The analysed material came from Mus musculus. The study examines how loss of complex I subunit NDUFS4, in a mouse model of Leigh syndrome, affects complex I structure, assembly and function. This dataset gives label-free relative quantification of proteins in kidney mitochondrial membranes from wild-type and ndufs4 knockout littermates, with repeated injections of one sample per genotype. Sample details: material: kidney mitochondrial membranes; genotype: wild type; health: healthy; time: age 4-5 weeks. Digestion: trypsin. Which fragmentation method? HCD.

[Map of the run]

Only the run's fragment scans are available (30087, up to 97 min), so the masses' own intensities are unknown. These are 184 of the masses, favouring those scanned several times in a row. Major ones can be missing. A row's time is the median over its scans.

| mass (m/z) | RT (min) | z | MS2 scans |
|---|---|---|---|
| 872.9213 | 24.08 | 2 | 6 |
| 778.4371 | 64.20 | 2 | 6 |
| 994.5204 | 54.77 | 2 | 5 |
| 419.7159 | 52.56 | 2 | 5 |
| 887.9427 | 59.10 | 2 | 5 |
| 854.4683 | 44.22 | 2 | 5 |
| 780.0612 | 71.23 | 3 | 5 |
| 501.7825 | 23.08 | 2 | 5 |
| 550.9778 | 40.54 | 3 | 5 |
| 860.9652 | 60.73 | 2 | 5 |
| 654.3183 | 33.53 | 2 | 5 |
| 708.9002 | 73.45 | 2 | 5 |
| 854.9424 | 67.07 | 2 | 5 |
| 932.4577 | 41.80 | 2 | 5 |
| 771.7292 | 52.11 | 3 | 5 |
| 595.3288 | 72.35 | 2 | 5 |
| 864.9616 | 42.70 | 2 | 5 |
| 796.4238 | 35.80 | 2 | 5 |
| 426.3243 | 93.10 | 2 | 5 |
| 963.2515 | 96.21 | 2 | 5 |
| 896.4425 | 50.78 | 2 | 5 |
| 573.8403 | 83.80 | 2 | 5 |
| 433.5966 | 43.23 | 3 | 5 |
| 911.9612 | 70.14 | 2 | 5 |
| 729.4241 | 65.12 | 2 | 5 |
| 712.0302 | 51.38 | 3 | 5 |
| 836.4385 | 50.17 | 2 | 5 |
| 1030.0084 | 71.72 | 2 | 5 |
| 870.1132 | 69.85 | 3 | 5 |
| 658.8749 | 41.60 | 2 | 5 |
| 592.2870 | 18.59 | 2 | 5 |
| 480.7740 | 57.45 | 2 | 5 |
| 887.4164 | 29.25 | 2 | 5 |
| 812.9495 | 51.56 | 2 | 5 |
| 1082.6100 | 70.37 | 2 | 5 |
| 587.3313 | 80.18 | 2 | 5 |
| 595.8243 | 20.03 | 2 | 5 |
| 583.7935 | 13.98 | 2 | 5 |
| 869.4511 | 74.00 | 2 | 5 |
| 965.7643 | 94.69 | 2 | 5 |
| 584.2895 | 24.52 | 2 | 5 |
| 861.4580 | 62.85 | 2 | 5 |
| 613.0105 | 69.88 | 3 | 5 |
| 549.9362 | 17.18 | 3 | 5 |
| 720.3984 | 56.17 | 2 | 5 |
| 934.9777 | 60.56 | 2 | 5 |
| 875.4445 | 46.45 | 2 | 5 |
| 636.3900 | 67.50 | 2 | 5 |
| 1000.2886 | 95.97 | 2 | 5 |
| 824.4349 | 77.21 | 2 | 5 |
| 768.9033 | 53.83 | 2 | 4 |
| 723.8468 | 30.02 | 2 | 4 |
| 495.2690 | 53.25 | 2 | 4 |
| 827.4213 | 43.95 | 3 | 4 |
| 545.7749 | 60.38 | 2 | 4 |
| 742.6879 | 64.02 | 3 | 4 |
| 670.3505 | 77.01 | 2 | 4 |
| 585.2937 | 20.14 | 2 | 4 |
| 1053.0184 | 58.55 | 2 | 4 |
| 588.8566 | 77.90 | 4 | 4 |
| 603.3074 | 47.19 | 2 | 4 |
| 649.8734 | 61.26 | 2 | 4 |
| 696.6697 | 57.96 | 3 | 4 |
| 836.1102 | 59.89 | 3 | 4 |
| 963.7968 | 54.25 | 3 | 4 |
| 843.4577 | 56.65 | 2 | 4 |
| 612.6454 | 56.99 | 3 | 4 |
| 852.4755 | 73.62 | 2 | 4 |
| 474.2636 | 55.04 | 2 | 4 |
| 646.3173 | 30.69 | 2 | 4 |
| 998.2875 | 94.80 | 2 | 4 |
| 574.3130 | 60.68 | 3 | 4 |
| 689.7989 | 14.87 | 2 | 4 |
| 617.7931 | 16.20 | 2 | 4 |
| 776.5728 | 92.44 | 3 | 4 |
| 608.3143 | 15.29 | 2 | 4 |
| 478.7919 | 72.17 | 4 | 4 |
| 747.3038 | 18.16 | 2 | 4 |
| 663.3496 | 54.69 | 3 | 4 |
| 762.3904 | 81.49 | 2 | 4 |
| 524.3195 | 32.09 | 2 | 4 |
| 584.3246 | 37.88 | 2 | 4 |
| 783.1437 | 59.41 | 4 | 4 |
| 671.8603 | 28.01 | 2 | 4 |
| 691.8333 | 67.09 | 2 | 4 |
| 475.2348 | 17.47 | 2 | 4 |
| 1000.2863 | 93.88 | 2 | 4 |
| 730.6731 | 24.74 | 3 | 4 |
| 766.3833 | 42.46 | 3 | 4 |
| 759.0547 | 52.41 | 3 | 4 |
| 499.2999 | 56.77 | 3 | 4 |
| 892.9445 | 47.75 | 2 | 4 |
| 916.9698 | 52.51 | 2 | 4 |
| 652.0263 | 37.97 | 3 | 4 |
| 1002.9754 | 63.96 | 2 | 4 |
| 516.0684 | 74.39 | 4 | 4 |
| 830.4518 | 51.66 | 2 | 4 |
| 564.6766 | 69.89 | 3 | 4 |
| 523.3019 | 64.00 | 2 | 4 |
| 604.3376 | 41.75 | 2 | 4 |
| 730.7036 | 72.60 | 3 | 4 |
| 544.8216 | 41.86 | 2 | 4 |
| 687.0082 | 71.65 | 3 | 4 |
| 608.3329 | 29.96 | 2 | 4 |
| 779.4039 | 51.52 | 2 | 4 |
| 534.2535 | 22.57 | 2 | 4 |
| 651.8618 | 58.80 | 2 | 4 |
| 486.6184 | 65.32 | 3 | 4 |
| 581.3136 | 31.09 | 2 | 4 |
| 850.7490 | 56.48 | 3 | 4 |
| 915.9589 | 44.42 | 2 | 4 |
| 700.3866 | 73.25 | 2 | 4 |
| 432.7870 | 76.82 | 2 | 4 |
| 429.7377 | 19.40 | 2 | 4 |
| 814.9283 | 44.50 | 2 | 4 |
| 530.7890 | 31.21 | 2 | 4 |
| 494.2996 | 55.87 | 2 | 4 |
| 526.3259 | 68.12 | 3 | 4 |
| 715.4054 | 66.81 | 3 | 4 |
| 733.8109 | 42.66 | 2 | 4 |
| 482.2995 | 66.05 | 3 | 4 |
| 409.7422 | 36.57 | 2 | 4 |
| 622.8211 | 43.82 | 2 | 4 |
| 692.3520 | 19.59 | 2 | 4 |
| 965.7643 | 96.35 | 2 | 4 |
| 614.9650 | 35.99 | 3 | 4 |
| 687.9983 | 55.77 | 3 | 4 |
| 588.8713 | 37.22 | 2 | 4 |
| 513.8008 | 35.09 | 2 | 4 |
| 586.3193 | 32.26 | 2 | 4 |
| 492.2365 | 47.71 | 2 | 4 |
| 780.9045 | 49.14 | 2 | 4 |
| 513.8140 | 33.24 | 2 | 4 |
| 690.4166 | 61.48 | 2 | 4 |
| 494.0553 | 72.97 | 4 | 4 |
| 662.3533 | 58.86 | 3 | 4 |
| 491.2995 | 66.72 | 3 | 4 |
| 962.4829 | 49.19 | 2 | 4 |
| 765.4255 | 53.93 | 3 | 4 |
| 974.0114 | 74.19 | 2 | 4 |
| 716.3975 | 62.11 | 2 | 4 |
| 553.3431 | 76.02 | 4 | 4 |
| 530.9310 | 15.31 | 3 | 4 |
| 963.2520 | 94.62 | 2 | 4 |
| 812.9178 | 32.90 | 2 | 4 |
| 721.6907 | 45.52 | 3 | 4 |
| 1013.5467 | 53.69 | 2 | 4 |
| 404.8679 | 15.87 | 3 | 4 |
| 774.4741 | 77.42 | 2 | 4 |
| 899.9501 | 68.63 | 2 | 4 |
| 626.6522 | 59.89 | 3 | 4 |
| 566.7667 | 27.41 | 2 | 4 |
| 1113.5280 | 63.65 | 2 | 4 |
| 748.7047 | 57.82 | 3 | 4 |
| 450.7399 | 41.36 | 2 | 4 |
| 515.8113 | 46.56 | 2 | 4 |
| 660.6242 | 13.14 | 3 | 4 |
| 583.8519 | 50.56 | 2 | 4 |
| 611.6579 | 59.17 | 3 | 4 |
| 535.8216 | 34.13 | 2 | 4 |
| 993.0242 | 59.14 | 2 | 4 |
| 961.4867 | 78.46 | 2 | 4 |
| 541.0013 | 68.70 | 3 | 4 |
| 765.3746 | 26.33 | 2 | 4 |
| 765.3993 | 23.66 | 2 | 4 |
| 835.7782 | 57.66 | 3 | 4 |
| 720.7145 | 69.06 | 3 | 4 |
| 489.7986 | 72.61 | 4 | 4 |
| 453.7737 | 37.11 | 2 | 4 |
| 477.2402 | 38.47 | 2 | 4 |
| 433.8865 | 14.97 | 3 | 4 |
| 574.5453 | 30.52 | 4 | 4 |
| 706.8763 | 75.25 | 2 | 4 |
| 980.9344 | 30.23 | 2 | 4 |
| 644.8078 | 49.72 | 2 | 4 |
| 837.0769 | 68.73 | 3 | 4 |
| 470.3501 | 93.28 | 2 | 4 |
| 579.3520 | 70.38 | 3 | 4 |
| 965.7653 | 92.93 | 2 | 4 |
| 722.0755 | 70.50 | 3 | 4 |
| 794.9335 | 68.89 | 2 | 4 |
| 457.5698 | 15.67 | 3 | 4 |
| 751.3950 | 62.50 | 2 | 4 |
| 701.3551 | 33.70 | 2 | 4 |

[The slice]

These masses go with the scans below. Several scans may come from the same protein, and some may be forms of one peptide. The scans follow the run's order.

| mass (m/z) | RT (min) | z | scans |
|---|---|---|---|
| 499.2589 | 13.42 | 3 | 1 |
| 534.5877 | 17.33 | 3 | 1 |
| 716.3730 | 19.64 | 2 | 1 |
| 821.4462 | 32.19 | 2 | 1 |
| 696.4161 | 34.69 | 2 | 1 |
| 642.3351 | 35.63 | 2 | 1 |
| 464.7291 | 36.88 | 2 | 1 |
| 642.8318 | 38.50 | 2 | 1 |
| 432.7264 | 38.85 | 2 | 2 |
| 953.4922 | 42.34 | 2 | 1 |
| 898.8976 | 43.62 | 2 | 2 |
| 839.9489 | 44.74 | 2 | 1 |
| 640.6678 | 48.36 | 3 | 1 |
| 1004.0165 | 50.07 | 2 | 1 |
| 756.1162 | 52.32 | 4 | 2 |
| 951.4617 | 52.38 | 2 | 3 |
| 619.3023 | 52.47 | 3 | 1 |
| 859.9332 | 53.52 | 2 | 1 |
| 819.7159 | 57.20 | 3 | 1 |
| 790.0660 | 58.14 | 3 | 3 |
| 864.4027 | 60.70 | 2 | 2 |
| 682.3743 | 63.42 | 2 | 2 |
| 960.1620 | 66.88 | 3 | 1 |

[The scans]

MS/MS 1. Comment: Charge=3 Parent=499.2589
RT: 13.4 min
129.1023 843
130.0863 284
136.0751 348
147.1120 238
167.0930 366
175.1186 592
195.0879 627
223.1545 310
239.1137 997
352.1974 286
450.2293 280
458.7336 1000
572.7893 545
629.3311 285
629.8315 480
Matches: {"THILDGSPENTRR": "fairly confident, 90%"}
From: Peroxisomal acyl-coenzyme A oxidase 1 (Acox1, Q9R0H0)
Fragment ions:
y8++ 458.7336
b2 239.1137
y1 175.1186
y10++ 572.7893
b3 352.1974
y11++ 629.3311

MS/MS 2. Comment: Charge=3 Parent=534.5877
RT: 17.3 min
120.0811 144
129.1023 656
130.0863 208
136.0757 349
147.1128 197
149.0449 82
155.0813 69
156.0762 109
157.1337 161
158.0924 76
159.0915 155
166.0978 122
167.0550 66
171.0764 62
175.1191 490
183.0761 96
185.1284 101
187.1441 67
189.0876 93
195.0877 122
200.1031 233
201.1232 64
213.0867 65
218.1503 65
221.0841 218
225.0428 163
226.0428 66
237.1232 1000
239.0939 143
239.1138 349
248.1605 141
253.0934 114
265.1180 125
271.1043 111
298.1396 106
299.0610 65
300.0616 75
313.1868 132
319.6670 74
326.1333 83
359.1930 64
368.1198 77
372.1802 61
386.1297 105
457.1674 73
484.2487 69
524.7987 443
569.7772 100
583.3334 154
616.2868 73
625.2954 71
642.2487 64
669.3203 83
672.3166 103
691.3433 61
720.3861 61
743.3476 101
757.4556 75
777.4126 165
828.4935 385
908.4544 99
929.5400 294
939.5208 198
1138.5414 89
Matches: {"TYAQTEMGHGTHLR": "confident, 99%"}
From: Peroxisomal acyl-coenzyme A oxidase 1 (Acox1, Q9R0H0)
Fragment ions:
a2 237.1232
y1 175.1191
imm(Y) 136.0757
y7 777.4126
y5 583.3334
b2 265.1180
y10++ 569.7772
y8 908.4544
y10 1138.5414
y12++ 669.3203
y1-NH3 158.0924
y11-NH3++ 625.2954
y6 720.3861

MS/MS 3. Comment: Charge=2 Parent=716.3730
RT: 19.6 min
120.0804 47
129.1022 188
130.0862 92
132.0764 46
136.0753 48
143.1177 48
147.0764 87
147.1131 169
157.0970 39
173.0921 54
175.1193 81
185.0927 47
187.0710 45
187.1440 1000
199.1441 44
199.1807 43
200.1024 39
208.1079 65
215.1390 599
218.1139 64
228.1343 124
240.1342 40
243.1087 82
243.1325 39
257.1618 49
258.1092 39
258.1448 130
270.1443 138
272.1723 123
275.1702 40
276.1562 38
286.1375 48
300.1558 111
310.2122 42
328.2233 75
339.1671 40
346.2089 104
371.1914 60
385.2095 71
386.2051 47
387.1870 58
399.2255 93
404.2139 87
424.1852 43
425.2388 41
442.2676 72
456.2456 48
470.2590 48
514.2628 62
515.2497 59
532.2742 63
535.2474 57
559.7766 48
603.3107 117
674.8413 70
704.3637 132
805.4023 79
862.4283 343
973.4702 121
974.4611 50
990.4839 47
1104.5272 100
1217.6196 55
Matches: {"TLLNQGTTAQQEK": "confident, 99%"}
From: Peroxisomal acyl-coenzyme A oxidase 1 (Acox1, Q9R0H0)
Fragment ions:
a2 187.1440
b2 215.1390
y8 862.4283
y1-H2O 129.1022
y1 147.1131
y6 704.3637
y2-H2O 258.1448
int LN 228.1343
y9-NH3 973.4702
y5 603.3107
y10 1104.5272
y1-NH3 130.0862
y3 404.2139
int NQ 243.1087
y7 805.4023
b3 328.2233
b4 442.2676
y4 532.2742
y4-H2O 514.2628
y4-NH3 515.2497
y3-NH3 387.1870
y11 1217.6196
int TA 173.0921
y9 990.4839
y3-H2O 386.2051
b3-H2O 310.2122
b4-NH3 425.2388
int AQ 200.1024
int QE 258.1092
y2 276.1562

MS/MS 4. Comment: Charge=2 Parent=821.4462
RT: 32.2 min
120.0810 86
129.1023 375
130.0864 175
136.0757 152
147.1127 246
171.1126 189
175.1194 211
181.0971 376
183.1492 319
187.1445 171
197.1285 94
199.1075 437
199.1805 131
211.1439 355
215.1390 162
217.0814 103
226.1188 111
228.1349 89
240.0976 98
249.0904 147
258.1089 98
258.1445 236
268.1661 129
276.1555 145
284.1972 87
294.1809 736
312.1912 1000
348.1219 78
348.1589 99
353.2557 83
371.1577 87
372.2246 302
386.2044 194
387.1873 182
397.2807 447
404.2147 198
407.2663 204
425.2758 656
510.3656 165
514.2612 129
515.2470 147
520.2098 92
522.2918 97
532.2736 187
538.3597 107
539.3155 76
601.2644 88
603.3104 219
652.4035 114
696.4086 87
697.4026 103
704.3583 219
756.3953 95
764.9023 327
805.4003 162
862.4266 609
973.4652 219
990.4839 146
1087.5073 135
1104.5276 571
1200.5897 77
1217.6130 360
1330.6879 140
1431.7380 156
Relative to scan 3, this peptide measures about 210.15 Da heavier. Shared peaks include scan 3's y4, y5, y6, y7, y8, y9, y10 and y11. Shifted by that mass: that scan's b2 to 425.2758 (b4 here), b3 to 538.3597 (b5 here), b4 to 652.4035 (b6 here).
Matches: {"IPTLLNQGTTAQQEK": "confident, 99%"}
From: Peroxisomal acyl-coenzyme A oxidase 1 (Acox1, Q9R0H0)
Fragment ions:
b3 312.1912
b3-H2O 294.1809
b4 425.2758
y8 862.4266
y10 1104.5276
a4 397.2807
int PT 199.1075
int PT-H2O 181.0971
y1-H2O 129.1023
y11 1217.6130
b2 211.1439
y14++ 764.9023
a2 183.1492
y1 147.1127
y2-H2O 258.1445
y6 704.3583
y5 603.3104
y9-NH3 973.4652
b4-H2O 407.2663
y3 404.2147
y3-H2O 386.2044
int PT-CO 171.1126
y4 532.2736
y3-NH3 387.1873
y1-NH3 130.0864
int TL-CO 187.1445
a5 510.3656
y7 805.4003
int TL 215.1390
y13 1431.7380
y4-NH3 515.2470
y9 990.4839
y2 276.1555
y12 1330.6879
y10-NH3 1087.5073
y4-H2O 514.2612
b6 652.4035
b5 538.3597
int QE-H2O 240.0976
int QE 258.1089
y14-NH3++ 756.3953
int TL-H2O 197.1285
int LN 228.1349
a3 284.1972
y11-NH3 1200.5897
int PTLLN 539.3155

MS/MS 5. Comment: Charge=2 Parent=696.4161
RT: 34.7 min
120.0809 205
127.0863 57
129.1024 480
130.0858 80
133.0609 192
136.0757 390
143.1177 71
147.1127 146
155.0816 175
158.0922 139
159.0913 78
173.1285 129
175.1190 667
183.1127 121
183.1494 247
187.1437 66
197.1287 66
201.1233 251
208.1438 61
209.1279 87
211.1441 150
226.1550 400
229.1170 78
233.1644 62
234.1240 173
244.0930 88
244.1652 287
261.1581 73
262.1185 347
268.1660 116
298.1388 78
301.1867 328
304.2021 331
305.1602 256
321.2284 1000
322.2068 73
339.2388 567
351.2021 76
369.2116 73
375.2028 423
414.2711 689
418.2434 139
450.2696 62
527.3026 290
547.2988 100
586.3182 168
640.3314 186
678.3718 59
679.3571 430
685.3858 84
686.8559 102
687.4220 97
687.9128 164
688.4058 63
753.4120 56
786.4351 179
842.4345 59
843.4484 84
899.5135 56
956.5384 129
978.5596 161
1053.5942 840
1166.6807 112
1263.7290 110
Matches: {"KPLPGITVGDIGPK": "confident, 99%"}
From: Peroxisomal acyl-coenzyme A oxidase 1 (Acox1, Q9R0H0)
Fragment ions:
b3-H2O 321.2284
y11 1053.5942
y4 414.2711
b3 339.2388
y1-H2O 129.1024
b2 226.1550
y3 301.1867
y11++ 527.3026
y2 244.1652
int TV 201.1233
int PL-CO 183.1494
y8 786.4351
int PG 155.0816
y6 586.3182
b10 978.5596
int PL 211.1441
y1 147.1127
y10 956.5384
int TV-CO 173.1285
int TV-H2O 183.1127
int LPG 268.1660
y12 1166.6807
y13 1263.7290
b2-NH3 209.1279
y7 685.3858
y1-NH3 130.0858
int DI 229.1170
int PGIT 369.2116
b2-H2O 208.1438
int PG-CO 127.0863
y9 899.5135

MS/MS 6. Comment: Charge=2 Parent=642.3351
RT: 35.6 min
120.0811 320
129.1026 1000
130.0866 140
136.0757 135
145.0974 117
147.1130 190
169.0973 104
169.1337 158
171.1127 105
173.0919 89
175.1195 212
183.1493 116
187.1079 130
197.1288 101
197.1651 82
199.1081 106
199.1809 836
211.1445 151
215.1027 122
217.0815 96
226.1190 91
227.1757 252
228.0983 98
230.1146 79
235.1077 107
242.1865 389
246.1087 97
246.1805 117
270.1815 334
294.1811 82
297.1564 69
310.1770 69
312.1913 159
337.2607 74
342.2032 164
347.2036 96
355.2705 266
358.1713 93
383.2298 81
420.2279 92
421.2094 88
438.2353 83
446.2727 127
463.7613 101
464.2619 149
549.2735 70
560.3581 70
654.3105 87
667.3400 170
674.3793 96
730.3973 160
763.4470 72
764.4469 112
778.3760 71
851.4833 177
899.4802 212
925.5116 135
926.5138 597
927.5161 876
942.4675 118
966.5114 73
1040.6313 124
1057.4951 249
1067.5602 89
Matches: {"ILDFQTQQYK": "confident, 99%"}
From: Peroxisomal acyl-coenzyme A oxidase 1 (Acox1, Q9R0H0)
Fragment ions:
y1-H2O 129.1026
a2 199.1809
imm(F) 120.0811
b2 227.1757
y8 1057.4951
y1 147.1130
y5 667.3400
b3 342.2032
y1-NH3 130.0866
imm(Y) 136.0757
y7 942.4675
int QTQ 358.1713
y3-H2O 420.2279
y3-NH3 421.2094
y3 438.2353
y6-NH3 778.3760
y2 310.1770

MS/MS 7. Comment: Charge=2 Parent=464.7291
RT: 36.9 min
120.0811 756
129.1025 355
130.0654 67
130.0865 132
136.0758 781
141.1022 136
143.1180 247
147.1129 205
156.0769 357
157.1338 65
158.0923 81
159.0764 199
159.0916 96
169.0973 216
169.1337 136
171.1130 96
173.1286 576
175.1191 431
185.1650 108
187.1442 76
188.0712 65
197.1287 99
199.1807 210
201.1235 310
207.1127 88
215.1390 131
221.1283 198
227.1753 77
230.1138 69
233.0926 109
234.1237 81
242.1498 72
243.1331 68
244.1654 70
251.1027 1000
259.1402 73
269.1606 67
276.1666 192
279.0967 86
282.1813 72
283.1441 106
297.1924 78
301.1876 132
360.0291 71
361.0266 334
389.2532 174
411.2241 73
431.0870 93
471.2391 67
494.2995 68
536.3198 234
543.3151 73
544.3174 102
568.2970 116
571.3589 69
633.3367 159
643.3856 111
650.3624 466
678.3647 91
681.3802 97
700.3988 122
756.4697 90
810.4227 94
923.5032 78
Matches: {"DYNFLTR": "confident, 99%"}
From: Peroxisomal acyl-coenzyme A oxidase 1 (Acox1, Q9R0H0)
Fragment ions:
a2 251.1027
imm(Y) 136.0758
imm(F) 120.0811
y5 650.3624
y1 175.1191
y4 536.3198
y2 276.1666
y3 389.2532
y5-NH3 633.3367
b2 279.0967
y1-NH3 158.0923
y2-NH3 259.1402

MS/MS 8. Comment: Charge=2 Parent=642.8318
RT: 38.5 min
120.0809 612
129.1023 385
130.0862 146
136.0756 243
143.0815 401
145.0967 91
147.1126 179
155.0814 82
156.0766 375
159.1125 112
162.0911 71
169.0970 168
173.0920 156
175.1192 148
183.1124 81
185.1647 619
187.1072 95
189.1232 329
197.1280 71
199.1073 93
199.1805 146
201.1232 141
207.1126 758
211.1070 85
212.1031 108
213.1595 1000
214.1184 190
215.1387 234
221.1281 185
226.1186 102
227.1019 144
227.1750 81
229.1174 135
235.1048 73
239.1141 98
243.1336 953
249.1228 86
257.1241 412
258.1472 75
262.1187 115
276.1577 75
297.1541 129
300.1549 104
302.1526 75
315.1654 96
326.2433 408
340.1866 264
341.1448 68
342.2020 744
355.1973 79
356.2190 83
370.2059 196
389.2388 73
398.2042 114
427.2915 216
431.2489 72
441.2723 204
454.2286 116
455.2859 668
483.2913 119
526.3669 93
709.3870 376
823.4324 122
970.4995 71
Matches: {"AAATFNPELITH": "confident, 99%"}
From: Peroxisomal acyl-coenzyme A oxidase 1 (Acox1, Q9R0H0)
Fragment ions:
imm(F) 120.0809
y2 257.1241
b2 143.0815
y6 709.3870
y1 156.0766
int PEL 340.1866
y3 370.2059
b3 214.1184
b4-H2O 297.1541
y7 823.4324
y4 483.2913
int NPEL 454.2286
y2-H2O 239.1141
b4 315.1654
int ELI 356.2190
y6++ 355.1973
y8 970.4995
int NPE 341.1448

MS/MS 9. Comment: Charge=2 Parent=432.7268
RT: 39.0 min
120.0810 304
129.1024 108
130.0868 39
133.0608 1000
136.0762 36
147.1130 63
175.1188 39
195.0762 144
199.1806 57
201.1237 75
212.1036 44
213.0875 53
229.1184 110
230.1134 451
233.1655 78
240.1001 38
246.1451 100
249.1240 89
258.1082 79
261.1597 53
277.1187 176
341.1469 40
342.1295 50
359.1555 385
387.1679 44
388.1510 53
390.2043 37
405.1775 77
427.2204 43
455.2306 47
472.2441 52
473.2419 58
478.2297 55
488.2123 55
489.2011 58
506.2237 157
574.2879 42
Matches: {"TQEFILN": "confident, 98%"}
From: Peroxisomal acyl-coenzyme A oxidase 1 (Acox1, Q9R0H0)
Fragment ions:
y1 133.0608
b2 230.1134
b3 359.1555
imm(F) 120.0810
int EF 277.1187
b4 506.2237
y2-NH3 229.1184
y2 246.1451
int EF-CO 249.1240
int QE 258.1082
int FI-CO 233.1655
int QEF 405.1775
b4-NH3 489.2011
b4-H2O 488.2123
a4 478.2297
int FI 261.1597
b2-NH3 213.0875
b3-NH3 342.1295
int QEF-H2O 387.1679
b2-H2O 212.1036
b3-H2O 341.1469
int QE-H2O 240.1001
int EFI 390.2043

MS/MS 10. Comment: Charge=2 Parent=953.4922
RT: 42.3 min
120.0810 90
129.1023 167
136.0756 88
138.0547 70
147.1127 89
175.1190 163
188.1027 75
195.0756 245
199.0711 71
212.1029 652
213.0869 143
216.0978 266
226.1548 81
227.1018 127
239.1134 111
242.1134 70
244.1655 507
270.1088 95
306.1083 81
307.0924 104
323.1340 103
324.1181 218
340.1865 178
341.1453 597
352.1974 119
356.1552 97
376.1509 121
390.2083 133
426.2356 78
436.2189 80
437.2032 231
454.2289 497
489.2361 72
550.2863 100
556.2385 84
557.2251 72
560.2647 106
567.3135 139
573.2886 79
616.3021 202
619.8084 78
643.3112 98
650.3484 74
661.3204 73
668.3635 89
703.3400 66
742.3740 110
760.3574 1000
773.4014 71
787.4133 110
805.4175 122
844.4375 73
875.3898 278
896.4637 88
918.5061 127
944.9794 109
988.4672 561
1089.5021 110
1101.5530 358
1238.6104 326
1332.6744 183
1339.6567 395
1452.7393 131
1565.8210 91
Matches: {"NPELITHILDGSPENTR": "fairly confident, 90%"}
From: Peroxisomal acyl-coenzyme A oxidase 1 (Acox1, Q9R0H0)
Fragment ions:
y7 760.3574
b2 212.1029
b3 341.1453
y9 988.4672
b4 454.2289
y12 1339.6567
y10 1101.5530
y11 1238.6104
y8 875.3898
int NT 216.0978
b2-NH3 195.0756
b4-NH3 437.2032
b3-NH3 324.1181
y5 616.3021
int PEL 340.1865
y1 175.1190
b5 567.3135
y3 390.2083
y13 1452.7393
b8 918.5061
int PE 227.1018
b7 805.4175
int ITH 352.1974
int TH 239.1134
b7-H2O 787.4133
precursor-NH3++ 944.9794
b3-H2O 323.1340
b5-NH3 550.2863
y14 1565.8210
b6 668.3635
y16++ 896.4637
b4-H2O 436.2189
y11++ 619.8084
a4 426.2356
int NT-CO 188.1027
b6-H2O 650.3484
int GSP 242.1134
y6 703.3400

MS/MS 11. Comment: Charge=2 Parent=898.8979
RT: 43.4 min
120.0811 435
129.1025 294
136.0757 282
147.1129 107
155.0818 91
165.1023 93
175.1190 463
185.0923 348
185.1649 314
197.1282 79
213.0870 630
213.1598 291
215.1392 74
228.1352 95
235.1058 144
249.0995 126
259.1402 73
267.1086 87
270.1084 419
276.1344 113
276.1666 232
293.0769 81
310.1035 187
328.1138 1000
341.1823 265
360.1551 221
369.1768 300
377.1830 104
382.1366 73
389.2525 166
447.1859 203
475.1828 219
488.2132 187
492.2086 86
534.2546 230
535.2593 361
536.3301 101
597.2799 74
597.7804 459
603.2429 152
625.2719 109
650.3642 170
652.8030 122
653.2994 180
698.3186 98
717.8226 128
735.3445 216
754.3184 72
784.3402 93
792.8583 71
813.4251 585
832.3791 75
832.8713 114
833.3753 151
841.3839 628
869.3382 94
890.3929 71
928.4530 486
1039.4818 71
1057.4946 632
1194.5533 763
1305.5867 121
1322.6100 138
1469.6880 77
Against scan 7, the neutral mass is about 868.34 Da heavier. Shared peaks include that scan's y1, y2, y3 and y5.
Matches: {"DPDFQHEDYNFLTR": "confident, 99%"}
From: Peroxisomal acyl-coenzyme A oxidase 1 (Acox1, Q9R0H0)
Fragment ions:
b3 328.1138
y9 1194.5533
y8 1057.4946
b2 213.0870
y13++ 841.3839
y6 813.4251
y7 928.4530
y1 175.1190
y9++ 597.7804
imm(F) 120.0811
a2 185.0923
imm(Y) 136.0757
y2 276.1666
int PDF 360.1551
b4 475.1828
y11++ 735.3445
a4 447.1859
int PDFQ 488.2132
b3-H2O 310.1035
y10-NH3++ 653.2994
y5 650.3642
y3 389.2525
b5 603.2429
y13-NH3++ isotope 833.3753
y10 1322.6100
int HE-H2O 249.0995
y10-H2O++ 652.8030
y10-NH3 1305.5867
y13-NH3++ 832.8713
int FQ 276.1344
int PDFQH 625.2719
b7 869.3382
y12-NH3++ 784.3402
int HE 267.1086
int LT-H2O 197.1282
y11 1469.6880
y13-H2O++ 832.3791
int LT 215.1392
int HED 382.1366
y2-NH3 259.1402
int PDFQHE 754.3184
y12++ 792.8583
y8-H2O 1039.4818

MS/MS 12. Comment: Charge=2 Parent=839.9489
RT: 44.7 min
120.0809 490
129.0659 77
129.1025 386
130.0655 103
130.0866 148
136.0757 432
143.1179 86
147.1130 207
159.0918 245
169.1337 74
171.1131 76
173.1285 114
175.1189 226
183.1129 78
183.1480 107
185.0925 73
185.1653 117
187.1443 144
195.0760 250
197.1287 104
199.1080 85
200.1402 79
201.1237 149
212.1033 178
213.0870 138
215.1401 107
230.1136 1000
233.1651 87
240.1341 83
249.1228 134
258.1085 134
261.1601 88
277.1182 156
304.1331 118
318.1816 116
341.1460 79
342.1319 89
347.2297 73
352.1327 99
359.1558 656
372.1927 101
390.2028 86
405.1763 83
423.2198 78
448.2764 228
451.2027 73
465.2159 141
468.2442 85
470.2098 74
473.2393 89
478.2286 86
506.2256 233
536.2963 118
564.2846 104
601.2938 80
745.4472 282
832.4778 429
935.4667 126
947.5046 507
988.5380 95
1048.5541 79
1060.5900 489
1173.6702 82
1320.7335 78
Compared with scan 9, this peptide measures about 814.44 Da heavier. Recurring here: that scan's b2, b3 and b4. Moved by the same mass: that scan's y1 to 947.5046 (y9 here), y2 to 1060.5900 (y10 here).
Matches: {"TQEFILN[Deamidated]SPTVTSIK": "confident, 99%"}
From: Peroxisomal acyl-coenzyme A oxidase 1 (Acox1, Q9R0H0)
Fragment ions:
b2 230.1136
b3 359.1558
y9 947.5046
imm(F) 120.0809
y10 1060.5900
y8 832.4778
y1-H2O 129.1025
y7 745.4472
b4 506.2256
y4 448.2764
y1 147.1130
b2-H2O 212.1033
int EF 277.1182
int TV 201.1237
y1-NH3 130.0866
b2-NH3 213.0870
int EF-CO 249.1228
int QE 258.1085
int TV-CO 173.1285
int EFI-H2O 372.1927
b3-NH3 342.1319
int FI 261.1601
int FI-CO 233.1651
int EFI 390.2028
a4 478.2286
int PT 199.1080
int QEF 405.1763
y11 1173.6702
b5-H2O 601.2938
b3-H2O 341.1460
y12 1320.7335
int TV-H2O 183.1129
int PT-CO 171.1131
y3 347.2297
int SP 185.0925

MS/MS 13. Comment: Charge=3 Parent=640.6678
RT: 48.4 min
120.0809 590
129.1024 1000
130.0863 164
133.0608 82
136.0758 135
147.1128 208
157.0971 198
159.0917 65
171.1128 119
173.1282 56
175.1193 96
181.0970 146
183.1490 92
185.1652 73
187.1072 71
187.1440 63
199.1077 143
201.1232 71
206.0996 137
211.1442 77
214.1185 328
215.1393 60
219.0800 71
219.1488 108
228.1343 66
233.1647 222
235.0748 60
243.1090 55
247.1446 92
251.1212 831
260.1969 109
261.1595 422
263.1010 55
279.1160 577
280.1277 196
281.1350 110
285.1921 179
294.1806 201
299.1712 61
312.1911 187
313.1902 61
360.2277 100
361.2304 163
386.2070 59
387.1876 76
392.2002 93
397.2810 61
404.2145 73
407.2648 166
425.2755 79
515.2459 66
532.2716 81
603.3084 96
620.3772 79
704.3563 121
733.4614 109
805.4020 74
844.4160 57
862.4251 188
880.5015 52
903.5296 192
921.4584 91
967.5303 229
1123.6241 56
Relative to scan 4, the neutral mass is about 278.10 Da heavier. Recurring here: scan 4's y1, y3, y4, y5, y6, y7 and y8.
Matches: {"MFIPTLLNQGTTAQQEK": "confident, 99%"}
From: Peroxisomal acyl-coenzyme A oxidase 1 (Acox1, Q9R0H0)
Fragment ions:
y1-H2O 129.1024
a2 251.1212
imm(F) 120.0809
b2 279.1160
y1 147.1128
int IPT-H2O 294.1806
y8 862.4251
int IPT 312.1911
y1-NH3 130.0863
y6 704.3563
y5 603.3084
b3 392.2002
y4 532.2716
int IPTL 425.2755
y3-NH3 387.1876
y7 805.4020
y3 404.2145
y4-NH3 515.2459
y3-H2O 386.2070
y8-H2O 844.4160

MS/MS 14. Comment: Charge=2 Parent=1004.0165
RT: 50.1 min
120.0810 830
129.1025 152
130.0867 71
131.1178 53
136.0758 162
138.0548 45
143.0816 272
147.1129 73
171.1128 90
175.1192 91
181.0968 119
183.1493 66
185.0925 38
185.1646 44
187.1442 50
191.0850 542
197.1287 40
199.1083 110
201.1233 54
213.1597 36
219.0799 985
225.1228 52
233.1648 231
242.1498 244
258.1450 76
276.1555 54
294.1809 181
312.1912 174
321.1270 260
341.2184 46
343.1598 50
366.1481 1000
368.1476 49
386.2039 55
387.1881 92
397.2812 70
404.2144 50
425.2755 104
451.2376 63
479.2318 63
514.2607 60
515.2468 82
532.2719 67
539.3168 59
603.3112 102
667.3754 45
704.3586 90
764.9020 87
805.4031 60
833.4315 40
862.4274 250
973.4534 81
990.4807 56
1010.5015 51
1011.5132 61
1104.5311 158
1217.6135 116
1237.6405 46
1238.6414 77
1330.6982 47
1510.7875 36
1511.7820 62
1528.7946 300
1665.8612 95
Compared with scan 13, this peptide measures about 87.04 Da heavier. The peaks in common include that scan's y1, y3, y4, y5, y6, y7 and y8. Moved by the same mass: that scan's b2 to 366.1481 (b3 here), b3 to 479.2318 (b4 here).
Matches: {"SMFIPTLLNQGTTAQQEK": "confident, 99%"}
From: Peroxisomal acyl-coenzyme A oxidase 1 (Acox1, Q9R0H0)
Fragment ions:
b3 366.1481
b2 219.0799
imm(F) 120.0810
a2 191.0850
y14 1528.7946
y8 862.4274
int IPT-H2O 294.1809
int IPT 312.1912
y10 1104.5311
y1-H2O 129.1025
int PT-H2O 181.0968
y11 1217.6135
int PT 199.1083
int IPTL 425.2755
y5 603.3112
y3-NH3 387.1881
int PT-CO 171.1128
y6 704.3586
y14++ 764.9020
y4-NH3 515.2468
y9-NH3 973.4534
y2-H2O 258.1450
y1 147.1129
y1-NH3 130.0867
y4 532.2719
b4 479.2318
a4 451.2376
y14-NH3 1511.7820
y7 805.4031
y4-H2O 514.2607
int PTLLN 539.3168
y9 990.4807
y3-H2O 386.2039
y2 276.1555
y3 404.2144
y12 1330.6982
int LLN 341.2184
int PTLLNQ 667.3754
y14-H2O 1510.7875

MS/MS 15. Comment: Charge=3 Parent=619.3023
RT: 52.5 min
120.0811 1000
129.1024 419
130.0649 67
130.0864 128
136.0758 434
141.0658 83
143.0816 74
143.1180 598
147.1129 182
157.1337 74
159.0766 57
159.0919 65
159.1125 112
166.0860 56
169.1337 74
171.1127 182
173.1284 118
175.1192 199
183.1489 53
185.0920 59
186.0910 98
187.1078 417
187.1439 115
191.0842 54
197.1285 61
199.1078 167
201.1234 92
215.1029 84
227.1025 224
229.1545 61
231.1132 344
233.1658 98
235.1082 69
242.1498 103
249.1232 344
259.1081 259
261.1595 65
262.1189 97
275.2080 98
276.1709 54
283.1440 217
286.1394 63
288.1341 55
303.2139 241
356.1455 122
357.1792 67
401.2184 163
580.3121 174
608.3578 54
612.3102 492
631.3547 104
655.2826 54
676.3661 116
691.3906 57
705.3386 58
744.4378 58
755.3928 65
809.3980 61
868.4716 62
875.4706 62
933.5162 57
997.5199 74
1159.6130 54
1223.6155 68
Matches: {"EFGIADPEEIM[Oxidation]WFKK": "confident, 99%"}
From: Peroxisomal acyl-coenzyme A oxidase 1 (Acox1, Q9R0H0)
Fragment ions:
imm(F) 120.0811
y9++ 612.3102
y1-H2O 129.1024
a2 249.1232
b2-H2O 259.1081
y1 147.1129
y9-CH4SO++ 580.3121
y1-NH3 130.0864
int PEE 356.1455
int GIA 242.1498
y2 275.2080
y7 997.5199
y9 1223.6155
int GIAD 357.1792
y5 755.3928
imm(W) 159.0919
y6 868.4716
y11++ 705.3386
y5-CH4SO 691.3906
y7-CH4SO 933.5162
y9-CH4SO 1159.6130
y4 608.3578

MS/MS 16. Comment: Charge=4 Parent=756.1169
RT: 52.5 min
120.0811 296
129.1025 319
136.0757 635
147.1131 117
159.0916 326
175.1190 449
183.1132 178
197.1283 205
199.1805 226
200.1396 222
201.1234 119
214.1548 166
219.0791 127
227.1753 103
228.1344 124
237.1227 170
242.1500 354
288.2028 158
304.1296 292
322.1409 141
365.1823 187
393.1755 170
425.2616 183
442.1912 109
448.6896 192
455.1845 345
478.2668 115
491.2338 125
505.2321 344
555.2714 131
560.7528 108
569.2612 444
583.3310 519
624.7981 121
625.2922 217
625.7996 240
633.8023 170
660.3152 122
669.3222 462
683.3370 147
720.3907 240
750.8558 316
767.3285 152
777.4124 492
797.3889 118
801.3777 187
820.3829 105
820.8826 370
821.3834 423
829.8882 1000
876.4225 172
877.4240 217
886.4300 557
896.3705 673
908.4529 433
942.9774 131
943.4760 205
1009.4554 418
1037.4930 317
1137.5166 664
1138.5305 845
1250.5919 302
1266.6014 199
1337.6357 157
Against scan 2, this peptide measures about 1419.70 Da heavier. The peaks in common include scan 2's y1, y5, y6, y7, y8 and y12++.
Matches: {"WMHPSQELQIIGTYAQTEMGHGTHLR": "confident, 99%"}
From: Peroxisomal acyl-coenzyme A oxidase 1 (Acox1, Q9R0H0)
Fragment ions:
y15++ 829.8882
b7 896.3705
b9 1137.5166
imm(Y) 136.0757
y16++ 886.4300
y5 583.3310
y7 777.4124
y12++ 669.3222
y1 175.1190
b9++ 569.2612
y8 908.4529
y15-H2O++ isotope 821.3834
b8 1009.4554
y15-H2O++ 820.8826
int LQ 242.1500
b3 455.1845
b8++ 505.2321
imm(W) 159.0916
y9 1037.4930
y13++ 750.8558
b10 1250.5919
int GTY-H2O 304.1296
y6 720.3907
b10++ 625.7996
int II-CO 199.1805
y11-NH3++ 625.2922
y16-H2O++ 877.4240
y17++ isotope 943.4760
y11 1266.6014
b7++ 448.6896
y14++ 801.3777
y3 425.2616
int GTYA 393.1755
y11++ 633.8023
int LQ-CO 214.1548
y2 288.2028
y12 1337.6357
b6 767.3285
int PSQELQ 683.3370
int GTY 322.1409
y17++ 942.9774
y12-H2O++ 660.3152
y11-H2O++ 624.7981
int PSQE 442.1912
b9-NH3++ 560.7528
int II 227.1753

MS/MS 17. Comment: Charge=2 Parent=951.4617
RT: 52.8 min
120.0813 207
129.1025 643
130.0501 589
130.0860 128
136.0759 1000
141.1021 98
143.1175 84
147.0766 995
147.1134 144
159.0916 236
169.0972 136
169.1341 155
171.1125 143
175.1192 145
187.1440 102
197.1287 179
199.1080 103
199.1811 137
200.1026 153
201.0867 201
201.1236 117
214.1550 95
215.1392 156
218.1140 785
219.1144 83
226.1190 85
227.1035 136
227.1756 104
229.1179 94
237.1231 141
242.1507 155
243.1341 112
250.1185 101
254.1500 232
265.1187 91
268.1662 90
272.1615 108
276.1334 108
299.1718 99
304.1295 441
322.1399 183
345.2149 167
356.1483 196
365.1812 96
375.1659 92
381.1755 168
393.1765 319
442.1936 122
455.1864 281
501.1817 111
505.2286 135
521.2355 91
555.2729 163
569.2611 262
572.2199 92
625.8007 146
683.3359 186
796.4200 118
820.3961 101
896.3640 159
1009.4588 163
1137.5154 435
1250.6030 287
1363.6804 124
Against scan 16, this peptide measures about 1119.53 Da lighter. Shared peaks include that scan's b3, b7, b8, b8++, b9, b9++, b10 and b10++. Shifted by that mass: scan 16's y11 to 147.0766 (y1 here).
Matches: {"WMHPSQELQIIGTYAQ": "confident, 99%"}
From: Peroxisomal acyl-coenzyme A oxidase 1 (Acox1, Q9R0H0)
Fragment ions:
imm(Y) 136.0759
y1 147.0766
y2 218.1140
y1-NH3 130.0501
int GTY-H2O 304.1295
b9 1137.5154
int GTYA 393.1765
b10 1250.6030
b3 455.1864
b9++ 569.2611
imm(W) 159.0916
int IGT-H2O 254.1500
y2-NH3 201.0867
int PSQELQ 683.3359
int GTY 322.1399
y3 381.1755
b8 1009.4588
b7 896.3640
int EL-CO 215.1392
int LQ 242.1507
y2-H2O 200.1026
b10++ 625.8007
int IG 171.1125
int TY-CO 237.1231
int II-CO 199.1811
b8++ 505.2286
b11 1363.6804
int PSQE 442.1936
int EL 243.1341
int IGT 272.1615
int II 227.1756
int LQ-CO 214.1550
y5-H2O 521.2355
int TY 265.1187
int IG-CO 143.1175

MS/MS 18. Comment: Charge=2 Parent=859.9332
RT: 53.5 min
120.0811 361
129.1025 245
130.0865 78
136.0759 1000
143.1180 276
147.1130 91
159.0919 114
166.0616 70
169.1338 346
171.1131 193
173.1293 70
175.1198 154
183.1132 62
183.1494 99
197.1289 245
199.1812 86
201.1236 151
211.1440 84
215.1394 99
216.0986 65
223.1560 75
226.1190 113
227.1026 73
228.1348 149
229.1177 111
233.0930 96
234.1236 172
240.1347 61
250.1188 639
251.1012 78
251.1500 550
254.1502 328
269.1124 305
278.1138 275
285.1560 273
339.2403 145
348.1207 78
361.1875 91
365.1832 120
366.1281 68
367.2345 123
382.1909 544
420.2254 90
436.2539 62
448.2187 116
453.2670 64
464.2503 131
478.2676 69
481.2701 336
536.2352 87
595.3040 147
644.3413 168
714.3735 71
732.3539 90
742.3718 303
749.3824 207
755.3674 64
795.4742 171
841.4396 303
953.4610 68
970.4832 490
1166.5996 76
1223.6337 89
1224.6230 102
Matches: {"LHMVNFVEPVGLNYS": "confident, 99%"}
From: Peroxisomal acyl-coenzyme A oxidase 1 (Acox1, Q9R0H0)
Fragment ions:
imm(Y) 136.0759
int NY-CO 250.1188
b2 251.1500
b3 382.1909
b8 970.4832
imm(F) 120.0811
int PV-CO 169.1338
int PVG 254.1502
y2 269.1124
b7 841.4396
b6 742.3718
int GL-CO 143.1180
int NY 278.1138
int GLN 285.1560
int PV 197.1289
y7 749.3824
int GL 171.1131
int PVGLNY 644.3413
int VE-CO 201.1236
int LN 228.1348
b5 595.3040
int PVGL 367.2345
int GLNY 448.2187
int VE 229.1177
int VNF 361.1875
y7-NH3 732.3539
b11 1223.6337
y5-NH3 536.2352
y2-H2O 251.1012
b10 1166.5996
a2 223.1560
int EP 227.1026
a6 714.3735
b8-NH3 953.4610
y3-NH3 366.1281

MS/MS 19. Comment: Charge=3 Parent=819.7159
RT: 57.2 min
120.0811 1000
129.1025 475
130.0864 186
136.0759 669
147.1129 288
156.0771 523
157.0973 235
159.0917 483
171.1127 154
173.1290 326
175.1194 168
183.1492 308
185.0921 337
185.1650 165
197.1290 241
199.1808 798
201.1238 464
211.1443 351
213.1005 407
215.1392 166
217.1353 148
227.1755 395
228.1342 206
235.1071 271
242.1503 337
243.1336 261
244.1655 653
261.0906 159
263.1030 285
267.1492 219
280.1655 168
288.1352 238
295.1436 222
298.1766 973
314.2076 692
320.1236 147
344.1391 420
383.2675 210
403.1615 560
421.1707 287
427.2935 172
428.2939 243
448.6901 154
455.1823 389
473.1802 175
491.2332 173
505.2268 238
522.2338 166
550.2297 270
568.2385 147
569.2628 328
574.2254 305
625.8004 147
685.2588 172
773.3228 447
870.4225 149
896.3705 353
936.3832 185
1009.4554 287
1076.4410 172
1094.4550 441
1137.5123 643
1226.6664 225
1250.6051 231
Against scan 17, the neutral mass is about 555.22 Da heavier. Recurring here: that scan's b3, b7, b8, b8++, b9, b9++, b10 and b10++. Moved by the same mass: scan 17's y2 to 773.3228 (y7 here), y3 to 936.3832 (y8 here).
Matches: {"WMHPSQELQIIGTYAQTEMGH": "confident, 99%"}
From: Peroxisomal acyl-coenzyme A oxidase 1 (Acox1, Q9R0H0)
Fragment ions:
imm(Y) 136.0759
b9 1137.5123
y1 156.0771
imm(W) 159.0917
y7 773.3228
y10 1094.4550
y3 344.1391
y2 213.1005
b3 455.1823
b7 896.3705
b9++ 569.2628
y5 574.2254
b8 1009.4554
b8++ 505.2268
b10 1250.6051
y8 936.3832
y4 473.1802
y6-NH3 685.2588
y10-H2O 1076.4410
b7++ 448.6901
b10++ 625.8004

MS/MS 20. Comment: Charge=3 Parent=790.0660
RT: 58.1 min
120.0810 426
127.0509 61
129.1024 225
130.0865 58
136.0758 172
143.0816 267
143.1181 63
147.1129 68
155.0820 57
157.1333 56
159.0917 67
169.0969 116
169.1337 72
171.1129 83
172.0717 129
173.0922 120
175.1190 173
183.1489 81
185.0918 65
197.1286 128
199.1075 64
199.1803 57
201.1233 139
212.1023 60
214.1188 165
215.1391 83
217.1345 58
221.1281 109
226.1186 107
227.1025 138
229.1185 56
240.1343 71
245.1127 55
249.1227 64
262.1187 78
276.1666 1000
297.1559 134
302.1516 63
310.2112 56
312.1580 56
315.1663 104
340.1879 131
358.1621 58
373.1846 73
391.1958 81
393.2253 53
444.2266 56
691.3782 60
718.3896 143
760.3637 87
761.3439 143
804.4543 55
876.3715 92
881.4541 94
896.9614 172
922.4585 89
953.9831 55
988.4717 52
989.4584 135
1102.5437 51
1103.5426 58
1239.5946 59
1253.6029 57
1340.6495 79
Compared with scan 8, this peptide measures about 1083.53 Da heavier. Shared peaks include scan 8's b2, b3 and b4. Shifted by that mass, divided by the ion's charge: scan 8's y1 to 1239.5946 (y11 here), y2 to 1340.6495 (y12 here), y6++ to 896.9614 (y16++ here).
Matches: {"AAATFNPELITHILDGSPEN[Deamidated]TR": "confident, 99%"}
From: Peroxisomal acyl-coenzyme A oxidase 1 (Acox1, Q9R0H0)
Fragment ions:
y2 276.1666
imm(F) 120.0810
b2 143.0816
y1 175.1190
y16++ 896.9614
b3 214.1188
y7 761.3439
int LD-CO 201.1233
int PE 227.1025
y9 989.4584
b4-H2O 297.1559
int PEL 340.1879
int IT-H2O 197.1286
int AT 173.0922
int TF-CO 221.1281
b4 315.1663
y8 876.3715
int IT 215.1391
y3 391.1958
y12 1340.6495
int FN 262.1187
y3-H2O 373.1846
int SP 185.0918
int PE-CO 199.1075
int TF 249.1227
int NP 212.1023
int PELITH 691.3782
y11 1239.5946
y10 isotope 1103.5426
int AT-H2O 155.0820
b5-H2O 444.2266
int LD 229.1185
y17++ 953.9831
y10 1102.5437

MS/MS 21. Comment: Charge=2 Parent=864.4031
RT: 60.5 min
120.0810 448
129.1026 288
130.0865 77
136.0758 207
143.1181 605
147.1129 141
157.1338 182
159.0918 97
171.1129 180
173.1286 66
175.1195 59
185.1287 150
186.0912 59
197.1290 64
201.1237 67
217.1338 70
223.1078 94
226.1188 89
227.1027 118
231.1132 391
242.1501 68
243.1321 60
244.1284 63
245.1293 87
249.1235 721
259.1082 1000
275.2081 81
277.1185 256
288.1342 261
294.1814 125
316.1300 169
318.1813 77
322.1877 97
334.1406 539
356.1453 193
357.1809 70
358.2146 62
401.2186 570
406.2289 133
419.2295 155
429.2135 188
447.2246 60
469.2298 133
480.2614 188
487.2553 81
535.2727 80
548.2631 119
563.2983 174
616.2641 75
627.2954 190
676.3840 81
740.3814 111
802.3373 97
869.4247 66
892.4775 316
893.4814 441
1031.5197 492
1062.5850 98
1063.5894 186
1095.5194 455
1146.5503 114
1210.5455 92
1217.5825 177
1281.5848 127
Relative to scan 15, the neutral mass is about 128.09 Da lighter. Recurring here: scan 15's y1. Moved by the same mass: that scan's y4 to 480.2614 (y3 here), y5 to 627.2954 (y4 here), y6 to 740.3814 (y5 here), y7 to 869.4247 (y6 here), y9 to 1095.5194 (y8 here).
Matches: {"EFGIADPEEIM[Oxidation]WFK": "confident, 99%"}
From: Peroxisomal acyl-coenzyme A oxidase 1 (Acox1, Q9R0H0)
Fragment ions:
b2-H2O 259.1082
a2 249.1235
int GI-CO 143.1181
b3 334.1406
y8-CH4SO 1031.5197
y8 1095.5194
imm(F) 120.0810
y1-H2O 129.1026
b2 277.1185
int PEE 356.1453
y4 627.2954
y3 480.2614
b4-H2O 429.2135
int IA-CO 157.1338
int GI 171.1129
y10-CH4SO 1217.5825
y4-CH4SO 563.2983
b3-H2O 316.1300
a4 419.2295
int IA 185.1287
y1 147.1129
int PEEI 469.2298
y10 1281.5848
y2 294.1814
y8++ 548.2631
int PE 227.1027
y9-CH4SO 1146.5503
y5 740.3814
imm(W) 159.0918
y9 1210.5455
y5-CH4SO 676.3840
int FGI 318.1813
y1-NH3 130.0865
int PEEIM[Oxidation] 616.2641
int GIA 242.1501
y6 869.4247
int EI 243.1321
b4 447.2246

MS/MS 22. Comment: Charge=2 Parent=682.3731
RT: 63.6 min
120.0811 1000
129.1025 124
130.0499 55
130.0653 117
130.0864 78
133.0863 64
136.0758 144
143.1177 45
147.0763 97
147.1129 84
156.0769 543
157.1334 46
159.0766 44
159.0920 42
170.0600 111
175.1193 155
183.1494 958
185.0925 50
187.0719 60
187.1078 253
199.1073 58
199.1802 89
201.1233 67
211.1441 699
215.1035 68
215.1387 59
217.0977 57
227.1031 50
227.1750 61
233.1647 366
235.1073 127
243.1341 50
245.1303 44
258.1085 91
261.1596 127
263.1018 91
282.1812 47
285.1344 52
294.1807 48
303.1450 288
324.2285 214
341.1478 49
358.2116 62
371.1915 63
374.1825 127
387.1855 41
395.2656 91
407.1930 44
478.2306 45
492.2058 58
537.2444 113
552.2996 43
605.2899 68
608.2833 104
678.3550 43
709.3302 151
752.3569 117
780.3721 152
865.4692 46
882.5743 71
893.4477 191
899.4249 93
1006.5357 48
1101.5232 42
Matches: {"LFPLLATAYAFH": "confident, 99%"}
From: Peroxisomal acyl-coenzyme A oxidase 1 (Acox1, Q9R0H0)
Fragment ions:
imm(F) 120.0811
y1 156.0769
a2 233.1647
y2 303.1450
int PLL 324.2285
y8 893.4477
y7 780.3721
y6 709.3302
imm(Y) 136.0758
b2 261.1596
y3 374.1825
y4 537.2444
y5 608.2833
int PLLA 395.2656
b3 358.2116
y2-H2O 285.1344
y9 1006.5357
int ATAY 407.1930
y10++ 552.2996

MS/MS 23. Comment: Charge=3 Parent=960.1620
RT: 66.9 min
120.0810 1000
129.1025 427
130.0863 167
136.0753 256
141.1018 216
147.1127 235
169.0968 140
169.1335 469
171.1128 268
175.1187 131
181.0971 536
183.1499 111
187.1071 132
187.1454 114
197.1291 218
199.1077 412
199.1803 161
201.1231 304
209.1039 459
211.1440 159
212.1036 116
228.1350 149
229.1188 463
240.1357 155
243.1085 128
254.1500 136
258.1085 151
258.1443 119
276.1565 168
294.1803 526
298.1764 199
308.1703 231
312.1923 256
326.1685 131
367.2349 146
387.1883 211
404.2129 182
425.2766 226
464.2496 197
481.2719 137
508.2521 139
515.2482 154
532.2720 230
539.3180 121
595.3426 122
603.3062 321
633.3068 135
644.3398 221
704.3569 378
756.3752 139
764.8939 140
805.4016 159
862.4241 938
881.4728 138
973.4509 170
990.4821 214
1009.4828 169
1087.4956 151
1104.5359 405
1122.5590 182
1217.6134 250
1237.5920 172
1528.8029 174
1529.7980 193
Compared with scan 14, the neutral mass is about 871.45 Da heavier. Recurring here: scan 14's y6, y7, y8, y9, y10, y11, y14 and y14++. Moved by the same mass: that scan's b3 to 1237.5920 (b11 here).
Matches: {"VEPVGLNYSMFIPTLLNQGTTAQQEK": "confident, 99%"}
From: Peroxisomal acyl-coenzyme A oxidase 1 (Acox1, Q9R0H0)
Fragment ions:
imm(F) 120.0810
y8 862.4241
int PT-H2O 181.0971
int IPT-H2O 294.1803
int PV-CO 169.1335
b2 229.1188
y1-H2O 129.1025
int PT 199.1077
y10 1104.5359
y6 704.3569
y5 603.3062
a2 201.1231
int GL 171.1128
int IPT 312.1923
imm(Y) 136.0753
y11 1217.6134
y1 147.1127
y4 532.2720
int IPTL 425.2766
int PVGLNY 644.3398
int PV 197.1291
y9 990.4821
y3-NH3 387.1883
a3 298.1764
b5-H2O 464.2496
y14 isotope 1529.7980
y3 404.2129
y14 1528.8029
b11 1237.5920
y9-NH3 973.4509
y2 276.1565
y1-NH3 130.0863
int IP 211.1440
y7 805.4016
y4-NH3 515.2482
int QE 258.1085
y10-NH3 1087.4956
int LN 228.1350
int PVGL 367.2349
y14++ 764.8939
y14-NH3++ 756.3752
int PVG 254.1500
b3 326.1685
int NQ 243.1085
b6 595.3426
int PTLLN 539.3180
y2-H2O 258.1443
int IP-CO 183.1499

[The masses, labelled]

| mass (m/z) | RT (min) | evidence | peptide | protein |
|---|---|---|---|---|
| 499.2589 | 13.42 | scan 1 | THILDGSPENTRR | Acox1 |
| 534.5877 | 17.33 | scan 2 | TYAQTEMGHGTHLR | Acox1 |
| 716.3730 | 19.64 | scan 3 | TLLNQGTTAQQEK | Acox1 |
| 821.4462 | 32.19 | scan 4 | IPTLLNQGTTAQQEK | Acox1 |
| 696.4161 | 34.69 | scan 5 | KPLPGITVGDIGPK | Acox1 |
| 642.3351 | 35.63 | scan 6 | ILDFQTQQYK | Acox1 |
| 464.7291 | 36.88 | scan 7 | DYNFLTR | Acox1 |
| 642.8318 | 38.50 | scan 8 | AAATFNPELITH | Acox1 |
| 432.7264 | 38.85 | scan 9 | TQEFILN | Acox1 |
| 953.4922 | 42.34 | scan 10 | NPELITHILDGSPENTR | Acox1 |
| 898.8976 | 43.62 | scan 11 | DPDFQHEDYNFLTR | Acox1 |
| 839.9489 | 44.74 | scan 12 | TQEFILN[Deamidated]SPTVTSIK | Acox1 |
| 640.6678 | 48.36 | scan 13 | MFIPTLLNQGTTAQQEK | Acox1 |
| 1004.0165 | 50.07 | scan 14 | SMFIPTLLNQGTTAQQEK | Acox1 |
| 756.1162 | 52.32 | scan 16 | WMHPSQELQIIGTYAQTEMGHGTHLR | Acox1 |
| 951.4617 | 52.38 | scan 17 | WMHPSQELQIIGTYAQ | Acox1 |
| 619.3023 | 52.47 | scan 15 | EFGIADPEEIM[Oxidation]WFKK | Acox1 |
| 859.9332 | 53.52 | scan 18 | LHMVNFVEPVGLNYS | Acox1 |
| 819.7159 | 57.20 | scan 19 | WMHPSQELQIIGTYAQTEMGH | Acox1 |
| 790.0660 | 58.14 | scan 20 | AAATFNPELITHILDGSPEN[Deamidated]TR | Acox1 |
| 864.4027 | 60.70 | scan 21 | EFGIADPEEIM[Oxidation]WFK | Acox1 |
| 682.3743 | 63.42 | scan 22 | LFPLLATAYAFH | Acox1 |
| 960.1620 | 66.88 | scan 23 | VEPVGLNYSMFIPTLLNQGTTAQQEK | Acox1 |

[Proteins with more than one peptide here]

- Scans 1, 2, 3, 4, 5, 6, 7, 8, 9, 10, 11, 12, 13, 14, 15, 16, 17, 18, 19, 20, 21, 22 and 23: 23 peptides of Peroxisomal acyl-coenzyme A oxidase 1 (Acox1, Q9R0H0). These scans cover residues 10-32, 43-56, 76-148, 160-174, 216-229 and 321-342 of its 661 residues.